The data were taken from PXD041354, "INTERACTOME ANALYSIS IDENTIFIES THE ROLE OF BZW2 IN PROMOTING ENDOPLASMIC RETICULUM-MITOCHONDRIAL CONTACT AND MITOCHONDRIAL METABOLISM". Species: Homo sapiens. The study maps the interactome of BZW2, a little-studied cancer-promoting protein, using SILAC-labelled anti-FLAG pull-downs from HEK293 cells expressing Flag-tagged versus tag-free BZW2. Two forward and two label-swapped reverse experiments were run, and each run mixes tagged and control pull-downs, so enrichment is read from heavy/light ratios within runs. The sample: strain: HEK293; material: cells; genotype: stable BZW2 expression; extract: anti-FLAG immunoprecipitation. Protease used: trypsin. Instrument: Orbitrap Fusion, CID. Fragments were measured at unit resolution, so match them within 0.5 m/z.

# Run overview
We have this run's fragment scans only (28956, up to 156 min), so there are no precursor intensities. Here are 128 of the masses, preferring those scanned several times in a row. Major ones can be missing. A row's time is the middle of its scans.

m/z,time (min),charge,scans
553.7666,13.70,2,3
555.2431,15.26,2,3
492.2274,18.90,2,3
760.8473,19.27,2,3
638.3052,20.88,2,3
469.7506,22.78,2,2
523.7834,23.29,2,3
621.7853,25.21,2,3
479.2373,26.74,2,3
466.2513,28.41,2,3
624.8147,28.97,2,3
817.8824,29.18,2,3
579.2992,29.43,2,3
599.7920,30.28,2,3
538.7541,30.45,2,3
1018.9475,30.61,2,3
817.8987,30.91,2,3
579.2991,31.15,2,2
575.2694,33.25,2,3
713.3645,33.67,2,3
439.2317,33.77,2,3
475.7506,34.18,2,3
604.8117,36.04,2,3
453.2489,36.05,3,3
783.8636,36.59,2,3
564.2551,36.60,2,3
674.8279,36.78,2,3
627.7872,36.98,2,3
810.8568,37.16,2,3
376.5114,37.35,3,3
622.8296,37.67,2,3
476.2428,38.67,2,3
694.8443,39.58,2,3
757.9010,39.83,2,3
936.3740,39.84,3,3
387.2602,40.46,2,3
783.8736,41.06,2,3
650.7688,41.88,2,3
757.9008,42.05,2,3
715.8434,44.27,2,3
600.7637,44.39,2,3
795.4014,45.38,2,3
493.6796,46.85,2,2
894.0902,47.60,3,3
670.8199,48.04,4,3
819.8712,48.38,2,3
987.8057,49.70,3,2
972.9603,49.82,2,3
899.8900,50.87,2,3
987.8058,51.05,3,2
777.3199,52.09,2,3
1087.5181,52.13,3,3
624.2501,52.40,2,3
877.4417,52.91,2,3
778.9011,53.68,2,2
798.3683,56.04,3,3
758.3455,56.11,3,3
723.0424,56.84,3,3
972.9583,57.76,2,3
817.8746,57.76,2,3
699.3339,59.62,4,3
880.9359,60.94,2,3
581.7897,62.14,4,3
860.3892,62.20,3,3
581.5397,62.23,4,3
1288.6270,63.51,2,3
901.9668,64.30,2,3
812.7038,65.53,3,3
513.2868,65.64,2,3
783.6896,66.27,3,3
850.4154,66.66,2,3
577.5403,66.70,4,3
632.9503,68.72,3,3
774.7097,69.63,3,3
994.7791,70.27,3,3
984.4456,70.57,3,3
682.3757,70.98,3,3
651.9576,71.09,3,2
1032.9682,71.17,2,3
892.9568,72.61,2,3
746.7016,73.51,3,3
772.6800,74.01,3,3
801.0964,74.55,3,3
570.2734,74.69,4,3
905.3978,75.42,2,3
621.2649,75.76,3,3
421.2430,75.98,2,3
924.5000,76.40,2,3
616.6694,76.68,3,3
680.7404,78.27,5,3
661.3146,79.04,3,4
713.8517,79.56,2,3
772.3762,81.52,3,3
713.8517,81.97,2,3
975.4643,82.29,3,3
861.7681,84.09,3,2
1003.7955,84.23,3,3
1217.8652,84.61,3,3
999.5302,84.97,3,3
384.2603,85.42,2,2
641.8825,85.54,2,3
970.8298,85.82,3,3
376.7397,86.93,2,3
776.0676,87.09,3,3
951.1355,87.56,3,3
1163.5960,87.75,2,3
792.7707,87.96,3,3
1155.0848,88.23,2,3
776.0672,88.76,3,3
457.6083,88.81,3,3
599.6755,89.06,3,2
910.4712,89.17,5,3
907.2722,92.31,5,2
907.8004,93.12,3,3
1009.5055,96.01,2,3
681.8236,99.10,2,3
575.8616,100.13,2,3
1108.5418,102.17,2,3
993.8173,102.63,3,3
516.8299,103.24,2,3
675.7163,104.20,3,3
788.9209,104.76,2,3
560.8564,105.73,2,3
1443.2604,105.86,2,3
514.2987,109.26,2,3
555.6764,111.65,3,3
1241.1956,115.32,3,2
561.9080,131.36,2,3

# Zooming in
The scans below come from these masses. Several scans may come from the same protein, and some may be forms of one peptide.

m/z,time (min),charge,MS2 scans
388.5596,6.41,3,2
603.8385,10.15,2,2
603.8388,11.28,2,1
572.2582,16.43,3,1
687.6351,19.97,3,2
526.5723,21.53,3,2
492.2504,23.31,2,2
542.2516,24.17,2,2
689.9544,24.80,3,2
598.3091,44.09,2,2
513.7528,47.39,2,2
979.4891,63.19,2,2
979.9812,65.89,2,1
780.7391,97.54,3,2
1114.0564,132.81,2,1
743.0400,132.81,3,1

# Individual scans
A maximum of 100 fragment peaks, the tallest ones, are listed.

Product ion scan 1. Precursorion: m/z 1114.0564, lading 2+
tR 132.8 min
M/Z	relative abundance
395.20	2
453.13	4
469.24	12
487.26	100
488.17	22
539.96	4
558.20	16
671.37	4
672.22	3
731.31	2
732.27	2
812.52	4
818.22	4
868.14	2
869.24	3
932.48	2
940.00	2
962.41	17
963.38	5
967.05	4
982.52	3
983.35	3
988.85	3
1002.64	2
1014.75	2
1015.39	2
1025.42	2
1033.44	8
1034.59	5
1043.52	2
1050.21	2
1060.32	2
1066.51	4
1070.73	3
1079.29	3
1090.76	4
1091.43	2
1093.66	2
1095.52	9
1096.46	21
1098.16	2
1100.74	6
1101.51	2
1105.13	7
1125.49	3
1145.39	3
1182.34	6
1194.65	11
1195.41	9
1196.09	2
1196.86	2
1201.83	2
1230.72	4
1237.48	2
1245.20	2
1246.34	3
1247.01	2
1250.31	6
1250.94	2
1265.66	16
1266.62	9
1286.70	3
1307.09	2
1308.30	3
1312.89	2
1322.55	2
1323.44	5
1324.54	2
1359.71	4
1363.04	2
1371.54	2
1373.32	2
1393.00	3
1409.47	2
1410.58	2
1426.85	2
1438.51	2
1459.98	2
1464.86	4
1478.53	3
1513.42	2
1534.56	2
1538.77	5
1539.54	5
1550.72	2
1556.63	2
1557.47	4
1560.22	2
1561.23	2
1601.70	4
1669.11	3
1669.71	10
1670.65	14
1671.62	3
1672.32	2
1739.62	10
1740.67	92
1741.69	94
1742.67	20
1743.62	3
Candidate peptides:
1. [Carbamyl]-YADTLFDILVAGSM[Oxidation]LAPGGTR (prob. 0.90)
Ion assignments:
487.26: y5
1741.69: b16+i
1740.67: b16
488.17: y5+i
962.41: y10
1265.66: b11
558.20: y6
469.24: y5-H2O
1194.65: b10
1669.71: b15
1266.62: b11+i
1095.52: b9
1033.44: y11
1105.13: p-H2O(2+)
1034.59: y11+i
1538.77: b14-H2O
963.38: y10+i
671.37: y7
818.22: y8
869.24: b7
982.52: b8
1556.63: b14

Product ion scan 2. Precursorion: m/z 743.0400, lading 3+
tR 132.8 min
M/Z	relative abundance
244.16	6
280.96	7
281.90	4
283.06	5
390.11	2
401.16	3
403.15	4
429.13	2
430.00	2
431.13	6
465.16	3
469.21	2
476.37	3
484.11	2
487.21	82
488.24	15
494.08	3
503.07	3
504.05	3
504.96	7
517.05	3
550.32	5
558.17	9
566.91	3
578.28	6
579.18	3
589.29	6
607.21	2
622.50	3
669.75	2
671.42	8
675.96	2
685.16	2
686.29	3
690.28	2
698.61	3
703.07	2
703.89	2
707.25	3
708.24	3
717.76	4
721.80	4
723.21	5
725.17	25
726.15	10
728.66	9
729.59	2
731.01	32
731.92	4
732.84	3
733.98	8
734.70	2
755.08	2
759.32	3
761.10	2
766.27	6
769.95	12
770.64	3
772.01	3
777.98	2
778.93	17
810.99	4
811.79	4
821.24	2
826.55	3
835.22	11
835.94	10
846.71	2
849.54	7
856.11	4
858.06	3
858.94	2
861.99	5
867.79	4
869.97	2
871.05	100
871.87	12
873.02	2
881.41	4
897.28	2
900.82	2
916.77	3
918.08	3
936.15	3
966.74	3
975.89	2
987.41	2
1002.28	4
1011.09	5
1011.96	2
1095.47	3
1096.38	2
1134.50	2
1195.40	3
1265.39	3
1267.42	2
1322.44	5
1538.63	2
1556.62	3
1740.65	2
Same neutral mass as scan 1, at another charge and at about the same time. Shared peaks include that scan's b9, b14, y5, y6 and y7.
Candidate peptides:
1. [Carbamyl]-YADTLFDILVAGSM[Oxidation]LAPGGTR (prob. 0.90)
Ion assignments:
871.05: b16(2+)
487.21: y5
778.93: b14(2+)
488.24: y5+i
769.95: b14-H2O(2+)
835.22: b15(2+)
728.66: y15-H2O(2+) or y15-NH3(2+)
558.17: y6
671.42: y7
1011.09: y20(2+)
810.99: y16(2+)
918.08: y18(2+)
494.08: b4
566.91: y12(2+)
1095.47: b9
1556.62: b14
390.11: y4
1096.38: b9+i
607.21: b5

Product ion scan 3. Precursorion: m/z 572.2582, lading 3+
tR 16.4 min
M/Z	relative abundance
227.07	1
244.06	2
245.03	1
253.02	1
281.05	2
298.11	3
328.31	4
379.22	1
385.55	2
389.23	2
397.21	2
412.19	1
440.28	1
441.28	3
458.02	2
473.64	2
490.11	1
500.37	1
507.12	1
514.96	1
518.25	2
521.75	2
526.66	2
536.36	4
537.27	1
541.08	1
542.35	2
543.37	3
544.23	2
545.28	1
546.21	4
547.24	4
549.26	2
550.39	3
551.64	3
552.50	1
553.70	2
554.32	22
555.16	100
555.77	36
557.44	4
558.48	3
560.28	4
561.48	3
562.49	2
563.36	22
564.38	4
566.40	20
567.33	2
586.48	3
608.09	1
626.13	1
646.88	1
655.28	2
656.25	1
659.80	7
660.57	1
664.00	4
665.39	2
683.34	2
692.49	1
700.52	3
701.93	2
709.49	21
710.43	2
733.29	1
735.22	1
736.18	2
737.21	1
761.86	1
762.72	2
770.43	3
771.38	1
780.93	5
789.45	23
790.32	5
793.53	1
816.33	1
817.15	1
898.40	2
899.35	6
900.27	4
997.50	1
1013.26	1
Candidate peptides:
1. HC[Carbamidomethyl]VFSANEDHETIR (prob. 0.99)
Ion assignments:
789.45: y13(2+)
709.49: y12(2+)
566.40: p-H2O(3+)
659.80: y11(2+)
899.35: y7
664.00: b11(2+)
328.31: y5(2+)
900.27: y7+i
586.48: y10(2+)
298.11: b2
770.43: y6
389.23: y3
771.38: y6+i

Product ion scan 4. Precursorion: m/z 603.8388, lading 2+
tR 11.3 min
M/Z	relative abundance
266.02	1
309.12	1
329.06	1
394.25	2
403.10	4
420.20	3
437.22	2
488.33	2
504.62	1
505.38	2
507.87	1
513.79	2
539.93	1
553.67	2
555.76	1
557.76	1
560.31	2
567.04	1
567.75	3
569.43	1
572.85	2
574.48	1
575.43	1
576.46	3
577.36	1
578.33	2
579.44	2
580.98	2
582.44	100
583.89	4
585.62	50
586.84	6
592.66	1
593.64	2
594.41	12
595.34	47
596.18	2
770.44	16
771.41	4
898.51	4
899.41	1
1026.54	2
Candidate peptides:
1. [Carbamyl]-HQKPVLTGQR (prob. 0.40)
Ion assignments:
770.44: y7
594.41: p-H2O(2+)
771.41: y7+i
898.51: y8
420.20: b3-NH3
513.79: y9(2+)
899.41: y8+i

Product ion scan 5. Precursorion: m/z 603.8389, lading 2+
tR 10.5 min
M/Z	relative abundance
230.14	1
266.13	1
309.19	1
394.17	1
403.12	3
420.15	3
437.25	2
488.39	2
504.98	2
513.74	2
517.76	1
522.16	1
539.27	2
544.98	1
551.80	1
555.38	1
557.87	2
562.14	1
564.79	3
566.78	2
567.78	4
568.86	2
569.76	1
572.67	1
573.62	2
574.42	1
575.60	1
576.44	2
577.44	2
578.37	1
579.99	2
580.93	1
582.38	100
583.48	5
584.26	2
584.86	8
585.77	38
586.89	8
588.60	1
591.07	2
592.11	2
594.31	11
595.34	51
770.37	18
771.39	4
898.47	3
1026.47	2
Candidate peptides:
1. [Carbamyl]-HQKPVLTGQR (prob. 0.35)
Ion assignments:
770.37: y7
771.39: y7+i
420.15: b3-NH3
898.47: y8
1026.47: y9

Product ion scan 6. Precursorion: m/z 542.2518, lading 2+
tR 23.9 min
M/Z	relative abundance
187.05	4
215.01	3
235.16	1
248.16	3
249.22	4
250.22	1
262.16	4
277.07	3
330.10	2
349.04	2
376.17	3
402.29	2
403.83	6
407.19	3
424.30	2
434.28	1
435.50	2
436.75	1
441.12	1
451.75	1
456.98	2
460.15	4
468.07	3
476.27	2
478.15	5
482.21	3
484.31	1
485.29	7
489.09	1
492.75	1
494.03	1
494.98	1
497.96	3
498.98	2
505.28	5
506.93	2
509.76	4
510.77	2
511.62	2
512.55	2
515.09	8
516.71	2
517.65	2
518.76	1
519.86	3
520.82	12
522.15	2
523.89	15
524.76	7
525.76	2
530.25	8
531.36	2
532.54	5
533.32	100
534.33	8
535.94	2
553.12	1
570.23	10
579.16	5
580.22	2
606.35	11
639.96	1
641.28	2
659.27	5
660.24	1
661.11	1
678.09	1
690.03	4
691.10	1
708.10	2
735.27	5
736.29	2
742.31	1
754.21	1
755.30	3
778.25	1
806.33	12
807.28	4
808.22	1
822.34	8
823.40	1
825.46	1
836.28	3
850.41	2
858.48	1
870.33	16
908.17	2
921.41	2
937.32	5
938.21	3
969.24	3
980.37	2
Candidate peptides:
1. [Carbamyl]-AFSETEQTK (prob. 0.90)
Ion assignments:
533.32: p-H2O(2+)
606.35: y5
822.34: y7
937.32: b8
735.27: y6
478.15: b4
579.16: b5
505.28: y4
460.15: b4-H2O
262.16: b2
376.17: y3
836.28: b7
248.16: y2
938.21: b8+i
349.04: b3
580.22: b5+i
736.29: y6+i
823.40: y7+i

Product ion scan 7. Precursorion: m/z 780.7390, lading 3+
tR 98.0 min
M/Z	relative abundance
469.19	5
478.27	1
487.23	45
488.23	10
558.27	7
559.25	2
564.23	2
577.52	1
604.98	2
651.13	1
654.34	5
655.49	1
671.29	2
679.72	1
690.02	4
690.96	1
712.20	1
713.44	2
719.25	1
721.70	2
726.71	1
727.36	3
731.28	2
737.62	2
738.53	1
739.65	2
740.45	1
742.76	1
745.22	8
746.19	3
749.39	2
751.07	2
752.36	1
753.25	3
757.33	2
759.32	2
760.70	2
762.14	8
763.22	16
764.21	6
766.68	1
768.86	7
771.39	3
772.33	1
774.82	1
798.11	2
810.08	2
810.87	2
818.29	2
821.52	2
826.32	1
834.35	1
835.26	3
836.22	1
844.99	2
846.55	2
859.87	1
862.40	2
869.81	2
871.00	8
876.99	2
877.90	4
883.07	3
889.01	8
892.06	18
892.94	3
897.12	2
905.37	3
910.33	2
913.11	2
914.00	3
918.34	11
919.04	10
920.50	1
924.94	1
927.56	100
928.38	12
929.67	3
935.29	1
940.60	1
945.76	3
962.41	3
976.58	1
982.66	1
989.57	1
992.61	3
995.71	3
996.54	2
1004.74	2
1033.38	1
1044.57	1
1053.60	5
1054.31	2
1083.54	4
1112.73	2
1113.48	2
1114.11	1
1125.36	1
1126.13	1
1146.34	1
Relative to scan 1, the neutral mass is about 113.10 Da heavier. The peaks in common include that scan's y5, y6, y8 and y10.
Candidate peptides:
1. RYADTLFDILVAGSM[Oxidation]LAPGGTR (prob. 0.99)
Ion assignments:
927.56: b17(2+)
487.23: y5
892.06: b16(2+)
918.34: y18(2+) or b17-H2O(2+)
762.14: b14(2+)
558.27: y6
469.19: y5-H2O
690.02: b12(2+)
905.37: y9
962.41: y10
818.29: y8
737.62: y15(2+)
559.25: y6+i

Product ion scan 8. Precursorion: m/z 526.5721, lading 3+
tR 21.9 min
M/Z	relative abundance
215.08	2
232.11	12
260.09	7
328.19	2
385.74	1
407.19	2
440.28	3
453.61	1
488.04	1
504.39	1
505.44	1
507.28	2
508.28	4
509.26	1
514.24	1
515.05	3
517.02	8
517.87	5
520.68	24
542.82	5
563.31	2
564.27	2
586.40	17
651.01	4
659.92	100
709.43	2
Candidate peptides:
1. C[Carbamidomethyl]VFSANEDHETIR (prob. 0.99)
Ion assignments:
659.92: y11(2+)
520.68: p-H2O(3+)
586.40: y10(2+) or b10-H2O(2+)
232.11: a2
260.09: b2
542.82: y9(2+)
440.28: y11(3+)
407.19: b3
709.43: y12(2+)
507.28: y8(2+)

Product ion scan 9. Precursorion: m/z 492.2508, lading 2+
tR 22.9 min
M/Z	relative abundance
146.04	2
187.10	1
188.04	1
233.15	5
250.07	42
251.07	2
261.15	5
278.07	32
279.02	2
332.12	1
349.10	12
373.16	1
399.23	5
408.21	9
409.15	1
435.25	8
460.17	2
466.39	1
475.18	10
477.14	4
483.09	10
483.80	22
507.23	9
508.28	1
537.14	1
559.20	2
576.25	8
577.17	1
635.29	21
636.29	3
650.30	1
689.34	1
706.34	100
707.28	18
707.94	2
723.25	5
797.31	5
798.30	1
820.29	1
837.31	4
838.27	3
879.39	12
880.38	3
Candidate peptides:
1. NYAQVFNK (prob. 0.99)
Ion assignments:
706.34: y6
250.07: a2
278.07: b2
635.29: y5
707.28: y6+i
349.10: b3
483.09: p-H2O(2+)
507.23: y4
408.21: y3
576.25: b5
435.25: y7(2+)
723.25: b6
261.15: y2
477.14: b4
837.31: b7
636.29: y5+i
508.28: y4+i
409.15: y3+i
577.17: b5+i
332.12: b3-NH3

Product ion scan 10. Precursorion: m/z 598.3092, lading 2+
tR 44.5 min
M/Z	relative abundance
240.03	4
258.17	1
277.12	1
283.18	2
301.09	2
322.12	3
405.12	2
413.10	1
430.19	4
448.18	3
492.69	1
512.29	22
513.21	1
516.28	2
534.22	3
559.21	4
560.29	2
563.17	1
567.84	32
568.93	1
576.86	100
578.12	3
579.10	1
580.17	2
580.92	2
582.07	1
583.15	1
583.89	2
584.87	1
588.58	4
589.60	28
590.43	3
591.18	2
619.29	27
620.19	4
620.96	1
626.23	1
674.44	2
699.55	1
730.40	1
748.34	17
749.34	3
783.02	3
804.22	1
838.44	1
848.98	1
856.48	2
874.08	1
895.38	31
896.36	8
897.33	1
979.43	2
Candidate peptides:
1. [Carbamyl]-EKFEPTVFR (prob. 0.85)
Ion assignments:
895.38: y7
619.29: y5
512.29: y8(2+)
748.34: y6
896.36: y7+i
620.19: y5+i
430.19: b3-H2O
559.21: b4-H2O
448.18: b3
322.12: y2
749.34: y6+i
301.09: b2
674.44: b5

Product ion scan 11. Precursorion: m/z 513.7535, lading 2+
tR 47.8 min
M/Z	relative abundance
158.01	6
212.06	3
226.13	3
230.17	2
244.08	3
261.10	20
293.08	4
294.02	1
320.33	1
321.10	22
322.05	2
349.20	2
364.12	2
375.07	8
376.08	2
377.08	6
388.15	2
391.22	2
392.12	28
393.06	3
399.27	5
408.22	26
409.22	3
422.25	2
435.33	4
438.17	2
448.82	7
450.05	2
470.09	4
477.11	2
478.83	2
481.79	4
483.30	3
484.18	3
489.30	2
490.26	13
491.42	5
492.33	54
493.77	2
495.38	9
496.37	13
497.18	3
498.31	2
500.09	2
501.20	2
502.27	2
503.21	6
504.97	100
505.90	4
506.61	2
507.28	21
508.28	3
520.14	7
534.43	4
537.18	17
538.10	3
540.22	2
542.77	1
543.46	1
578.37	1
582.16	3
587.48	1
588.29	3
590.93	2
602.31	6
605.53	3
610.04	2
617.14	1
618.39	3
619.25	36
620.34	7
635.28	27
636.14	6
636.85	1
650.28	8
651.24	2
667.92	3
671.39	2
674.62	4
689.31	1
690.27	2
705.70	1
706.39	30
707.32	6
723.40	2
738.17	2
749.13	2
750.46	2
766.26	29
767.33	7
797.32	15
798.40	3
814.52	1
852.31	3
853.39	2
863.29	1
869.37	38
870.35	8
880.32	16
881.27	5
Against scan 9, this peptide measures about 43.01 Da heavier. Shared peaks include that scan's y2, y3, y4, y5 and y6. Moved by the same mass: that scan's b2 to 321.10, b3 to 392.12, b4 to 520.14, b5 to 619.25, b6 to 766.26.
Candidate peptides:
1. [Carbamyl]-NYAQVFNK (prob. 0.90)
Ion assignments:
504.97: p-H2O(2+)
869.37: y7
619.25: b5
706.39: y6
766.26: b6
392.12: b3
635.28: y5
408.22: y3
321.10: b2
507.28: y4
261.10: y2
880.32: b7
490.26: y4-NH3
375.07: b3-NH3
870.35: y7+i
520.14: b4
767.33: b6+i
620.34: b5+i
636.14: y5+i
602.31: b5-NH3
503.21: b4-NH3
707.32: y6+i
158.01: b1
491.42: y4-NH3+i
881.27: b7+i
293.08: a2
393.06: b3+i
508.28: y4+i
244.08: y2-NH3
409.22: y3+i
391.22: y3-NH3
376.08: b3-NH3+i

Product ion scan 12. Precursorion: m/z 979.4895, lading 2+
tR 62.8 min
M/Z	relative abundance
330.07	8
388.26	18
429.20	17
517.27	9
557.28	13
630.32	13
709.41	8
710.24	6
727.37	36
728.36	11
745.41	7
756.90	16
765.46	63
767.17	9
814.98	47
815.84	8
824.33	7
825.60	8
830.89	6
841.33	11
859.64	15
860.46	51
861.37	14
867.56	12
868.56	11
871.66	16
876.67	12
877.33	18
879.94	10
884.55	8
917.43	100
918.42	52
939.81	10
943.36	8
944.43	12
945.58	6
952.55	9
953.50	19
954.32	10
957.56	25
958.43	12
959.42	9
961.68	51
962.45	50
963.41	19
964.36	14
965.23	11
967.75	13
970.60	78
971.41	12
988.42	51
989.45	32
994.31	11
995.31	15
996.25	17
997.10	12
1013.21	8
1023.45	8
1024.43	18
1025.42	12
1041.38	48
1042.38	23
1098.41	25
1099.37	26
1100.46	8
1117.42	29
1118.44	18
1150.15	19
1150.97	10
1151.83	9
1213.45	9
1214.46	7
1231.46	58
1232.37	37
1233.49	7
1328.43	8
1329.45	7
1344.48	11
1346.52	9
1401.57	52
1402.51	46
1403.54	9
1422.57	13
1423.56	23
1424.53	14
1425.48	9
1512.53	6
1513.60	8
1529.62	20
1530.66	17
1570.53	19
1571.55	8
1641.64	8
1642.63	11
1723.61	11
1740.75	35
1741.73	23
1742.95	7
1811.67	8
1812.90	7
Candidate peptides:
1. DTLVQGLNEAGDDLEAVAK (prob. 0.99)
Ion assignments:
917.43: y9
970.60: p-H2O(2+)
765.46: y15(2+)
1231.46: y12
918.42: y9+i
1401.57: y14
988.42: y10
860.46: y8
1041.38: b10
814.98: y16(2+)
1402.51: y14+i
1232.37: y12+i
727.37: b7
1740.75: b17
989.45: y10+i
1117.42: y11
1098.41: b11
1042.38: b10+i
1423.56: b14-H2O
1529.62: y15
1570.53: b15
388.26: y4
1118.44: y11+i
1024.43: b10-NH3
429.20: b4
1530.66: y15+i
861.37: y8+i
557.28: b5
630.32: y6
1025.42: b10-NH3+i
1723.61: b17-NH3
841.33: b8
728.36: b7+i
1344.48: y13
517.27: y5
1213.45: b12
1641.64: b16
330.07: b3
1571.55: b15+i
1811.67: b18
1023.45: b10-H2O
1328.43: b13
745.41: y7
824.33: b8-NH3
1329.45: b13+i
1512.53: y15-NH3

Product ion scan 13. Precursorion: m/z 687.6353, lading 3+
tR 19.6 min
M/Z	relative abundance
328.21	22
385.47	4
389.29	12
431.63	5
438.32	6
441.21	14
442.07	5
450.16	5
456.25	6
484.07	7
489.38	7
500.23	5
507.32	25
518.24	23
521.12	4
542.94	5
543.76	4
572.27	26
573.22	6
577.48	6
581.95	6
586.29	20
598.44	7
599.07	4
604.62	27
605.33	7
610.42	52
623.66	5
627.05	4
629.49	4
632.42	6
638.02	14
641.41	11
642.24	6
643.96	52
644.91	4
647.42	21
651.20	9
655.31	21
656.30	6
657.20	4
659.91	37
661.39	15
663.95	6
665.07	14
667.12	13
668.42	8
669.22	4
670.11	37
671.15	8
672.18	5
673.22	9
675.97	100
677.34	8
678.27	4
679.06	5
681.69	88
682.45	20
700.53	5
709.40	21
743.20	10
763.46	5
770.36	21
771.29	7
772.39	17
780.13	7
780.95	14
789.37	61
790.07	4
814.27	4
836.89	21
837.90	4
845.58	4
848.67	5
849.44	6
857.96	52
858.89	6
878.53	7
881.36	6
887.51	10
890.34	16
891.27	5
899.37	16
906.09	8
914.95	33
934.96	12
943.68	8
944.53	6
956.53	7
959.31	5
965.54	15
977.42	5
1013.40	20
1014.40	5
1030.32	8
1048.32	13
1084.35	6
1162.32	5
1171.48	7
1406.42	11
Compared with scan 3, the neutral mass is about 346.13 Da heavier. Shared peaks include scan 3's y3, y5(2+), y6, y7, y10(2+), y11(2+), y12(2+) and y13(2+). Shifted by that mass, divided by the ion's charge: scan 3's b11(2+) to 836.89 (b14(2+) here).
Candidate peptides:
1. MTNHC[Carbamidomethyl]VFSANEDHETIR (prob. 0.99)
Ion assignments:
681.69: p-H2O(3+)
789.37: y13(2+)
857.96: y14(2+)
610.42: y15(3+)
643.96: y16(3+)
659.91: y11(2+)
914.95: y15(2+)
572.27: y14(3+)
507.32: y8(2+)
518.24: y4
328.21: y5(2+)
709.40: y12(2+)
770.36: y6
655.31: y5
836.89: b14(2+)
586.29: y10(2+)
1013.40: y8
772.39: b13(2+)
899.37: y7
890.34: b7
965.54: y16(2+)
1048.32: b9
389.29: y3
934.96: b16-H2O(2+)
1406.42: b12
887.51: b15(2+)
743.20: b6
943.68: b16(2+)
484.07: b4
771.29: y6+i
1171.48: y10
1084.35: y9
656.30: y5+i
881.36: y7-H2O
977.42: b8
959.31: b8-H2O
500.23: y4-H2O
450.16: y7(2+)
1014.40: y8+i
542.94: y9(2+)
891.27: b7+i

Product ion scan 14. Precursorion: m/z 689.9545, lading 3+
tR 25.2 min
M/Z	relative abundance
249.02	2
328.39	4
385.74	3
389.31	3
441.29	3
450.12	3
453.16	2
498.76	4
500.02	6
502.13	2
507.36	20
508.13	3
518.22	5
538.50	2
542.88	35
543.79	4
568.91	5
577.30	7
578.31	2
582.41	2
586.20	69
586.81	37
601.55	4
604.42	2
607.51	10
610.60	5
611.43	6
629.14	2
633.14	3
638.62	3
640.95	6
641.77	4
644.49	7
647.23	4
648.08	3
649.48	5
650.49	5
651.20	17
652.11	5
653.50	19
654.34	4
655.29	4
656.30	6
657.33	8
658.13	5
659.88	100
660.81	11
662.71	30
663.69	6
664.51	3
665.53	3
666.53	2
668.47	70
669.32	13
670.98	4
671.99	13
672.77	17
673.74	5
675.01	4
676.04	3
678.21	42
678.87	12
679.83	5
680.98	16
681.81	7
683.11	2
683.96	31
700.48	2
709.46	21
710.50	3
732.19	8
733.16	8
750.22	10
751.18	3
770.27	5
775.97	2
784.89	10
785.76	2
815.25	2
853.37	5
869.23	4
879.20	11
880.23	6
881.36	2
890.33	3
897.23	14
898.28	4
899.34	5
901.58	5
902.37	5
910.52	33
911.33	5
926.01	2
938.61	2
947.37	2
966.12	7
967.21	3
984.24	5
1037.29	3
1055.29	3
Relative to scan 13, the neutral mass is about 6.96 Da heavier. Shared peaks include that scan's y4, y6, y7, y8(2+), y9(2+), y10(2+), y11(2+) and y12(2+). Shifted by that mass: scan 13's b6 to 750.22, b7 to 897.23, b8 to 984.24, b9 to 1055.29.
Candidate peptides:
1. M[Oxidation]TNHC[Trioxidation]VFSANEDHETIR (prob. 0.90)
Ion assignments:
659.88: y11(2+)
586.20: y10(2+)
542.88: y9(2+)
910.52: y15(2+)
683.96: p-H2O(3+)
709.46: y12(2+)
507.36: y8(2+)
651.20: b5
897.23: b7
879.20: b7-H2O
784.89: y13(2+)
750.22: b6
607.51: y15(3+)
732.19: b6-H2O
652.11: b5+i
518.22: y4
770.27: y6
899.34: y7
984.24: b8
898.28: b7+i
751.18: b6+i
1055.29: b9
389.31: y3
249.02: b2

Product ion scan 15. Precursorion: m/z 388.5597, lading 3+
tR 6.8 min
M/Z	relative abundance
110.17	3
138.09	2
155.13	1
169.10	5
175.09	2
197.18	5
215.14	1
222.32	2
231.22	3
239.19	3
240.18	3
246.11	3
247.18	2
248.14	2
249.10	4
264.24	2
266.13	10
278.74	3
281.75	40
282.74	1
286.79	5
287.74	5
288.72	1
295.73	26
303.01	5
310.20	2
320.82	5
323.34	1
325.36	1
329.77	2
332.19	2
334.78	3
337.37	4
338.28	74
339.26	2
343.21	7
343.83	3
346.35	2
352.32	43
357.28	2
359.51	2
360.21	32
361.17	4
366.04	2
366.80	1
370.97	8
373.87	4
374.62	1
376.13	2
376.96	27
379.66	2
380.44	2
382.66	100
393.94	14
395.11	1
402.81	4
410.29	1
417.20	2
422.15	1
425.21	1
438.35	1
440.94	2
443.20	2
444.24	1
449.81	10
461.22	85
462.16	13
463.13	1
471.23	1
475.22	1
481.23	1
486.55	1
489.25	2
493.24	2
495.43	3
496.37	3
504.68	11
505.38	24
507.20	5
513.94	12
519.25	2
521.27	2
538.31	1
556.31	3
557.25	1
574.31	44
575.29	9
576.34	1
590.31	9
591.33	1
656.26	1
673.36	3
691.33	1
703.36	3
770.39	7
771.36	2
Candidate peptides:
1. HQKPVLTGQR (prob. 0.99)
Ion assignments:
382.66: p-H2O(3+)
461.22: y4
574.31: y5
352.32: b6(2+)
360.21: y3
295.73: b5(2+)
393.94: b7-H2O(2+)
462.16: y4+i
513.94: y9(2+)
504.68: y9-H2O(2+)
266.13: b2
449.81: y8(2+)
575.29: y5+i
590.31: b5
770.39: y7
361.17: y3+i
402.81: b7(2+)
249.10: b2-NH3
673.36: y6
556.31: y5-H2O
495.43: b9(2+)
703.36: b6
175.09: y1
443.20: y4-H2O
771.36: y7+i
591.33: b5+i
557.25: y5-H2O+i

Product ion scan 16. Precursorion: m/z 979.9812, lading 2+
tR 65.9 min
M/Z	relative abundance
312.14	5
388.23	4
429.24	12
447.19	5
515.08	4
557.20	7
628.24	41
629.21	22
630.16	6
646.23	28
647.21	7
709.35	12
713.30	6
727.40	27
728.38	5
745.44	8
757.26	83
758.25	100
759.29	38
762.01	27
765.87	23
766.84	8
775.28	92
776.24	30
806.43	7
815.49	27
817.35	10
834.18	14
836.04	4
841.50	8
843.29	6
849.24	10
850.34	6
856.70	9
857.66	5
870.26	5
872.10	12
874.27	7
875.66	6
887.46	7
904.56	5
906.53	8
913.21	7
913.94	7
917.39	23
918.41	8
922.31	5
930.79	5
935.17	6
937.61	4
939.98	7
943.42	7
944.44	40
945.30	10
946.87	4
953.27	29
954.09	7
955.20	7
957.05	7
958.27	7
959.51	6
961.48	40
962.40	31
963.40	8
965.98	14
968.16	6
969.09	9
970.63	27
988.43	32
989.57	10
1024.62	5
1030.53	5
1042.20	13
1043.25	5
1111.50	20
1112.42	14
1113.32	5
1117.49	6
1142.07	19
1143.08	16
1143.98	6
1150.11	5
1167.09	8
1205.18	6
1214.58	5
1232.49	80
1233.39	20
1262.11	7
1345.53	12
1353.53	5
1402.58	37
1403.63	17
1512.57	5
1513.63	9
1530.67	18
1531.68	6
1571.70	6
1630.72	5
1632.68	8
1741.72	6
Against scan 12, this peptide measures about 0.98 Da heavier. Recurring here: that scan's b5, b7, y4, y7, y9, y10, y11 and y15(2+).
Candidate peptides:
1. DTLVQGLN[Deamidated]EAGDDLEAVAK (prob. 0.95)
Ion assignments:
1232.49: y12
1402.58: y14
988.43: y10
815.49: y16(2+)
727.40: b7
917.39: y9
765.87: y15(2+)
1233.39: y12+i
1530.67: y15
1403.63: y14+i
872.10: y17(2+)
709.35: b7-H2O
429.24: b4
1345.53: y13
989.57: y10+i
1513.63: y15-NH3
918.41: y9+i
745.44: y7
943.42: a9
557.20: b5
1571.70: b15
843.29: y8-NH3
1531.68: y15+i
1117.49: y11
1741.72: b17
1512.57: y15-H2O
312.14: b3-H2O
388.23: y4

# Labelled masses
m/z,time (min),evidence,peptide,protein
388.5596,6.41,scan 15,HQKPVLTGQR,BZW2
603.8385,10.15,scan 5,[Carbamyl]-HQKPVLTGQR (only a guess),"BZW2, if the peptide is right"
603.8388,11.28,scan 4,[Carbamyl]-HQKPVLTGQR (only a guess),"BZW2, if the peptide is right"
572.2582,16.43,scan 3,HC[Carbamidomethyl]VFSANEDHETIR,BZW2
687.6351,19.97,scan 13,MTNHC[Carbamidomethyl]VFSANEDHETIR,BZW2
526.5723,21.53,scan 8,C[Carbamidomethyl]VFSANEDHETIR,BZW2
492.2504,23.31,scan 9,NYAQVFNK,BZW2
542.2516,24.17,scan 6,[Carbamyl]-AFSETEQTK,BZW2
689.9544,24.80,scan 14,M[Oxidation]TNHC[Trioxidation]VFSANEDHETIR,BZW2
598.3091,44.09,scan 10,[Carbamyl]-EKFEPTVFR,BZW2
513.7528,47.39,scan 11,[Carbamyl]-NYAQVFNK,BZW2
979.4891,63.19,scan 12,DTLVQGLNEAGDDLEAVAK,BZW2
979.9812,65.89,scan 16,DTLVQGLN[Deamidated]EAGDDLEAVAK,BZW2
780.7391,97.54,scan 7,RYADTLFDILVAGSM[Oxidation]LAPGGTR,BZW2
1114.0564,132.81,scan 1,[Carbamyl]-YADTLFDILVAGSM[Oxidation]LAPGGTR,BZW2
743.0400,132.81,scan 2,[Carbamyl]-YADTLFDILVAGSM[Oxidation]LAPGGTR,BZW2

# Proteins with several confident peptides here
- Scans 1, 2, 3, 6, 7, 8, 9, 10, 11, 12, 13, 14, 15 and 16: 10 peptides of eIF5-mimic protein 1 (BZW2, Q9Y6E2). These scans cover residues 4-13, 23-50, 63-84, 93-117 and 142-150 of its 419 residues. Scans 4 and 5 may belong here too.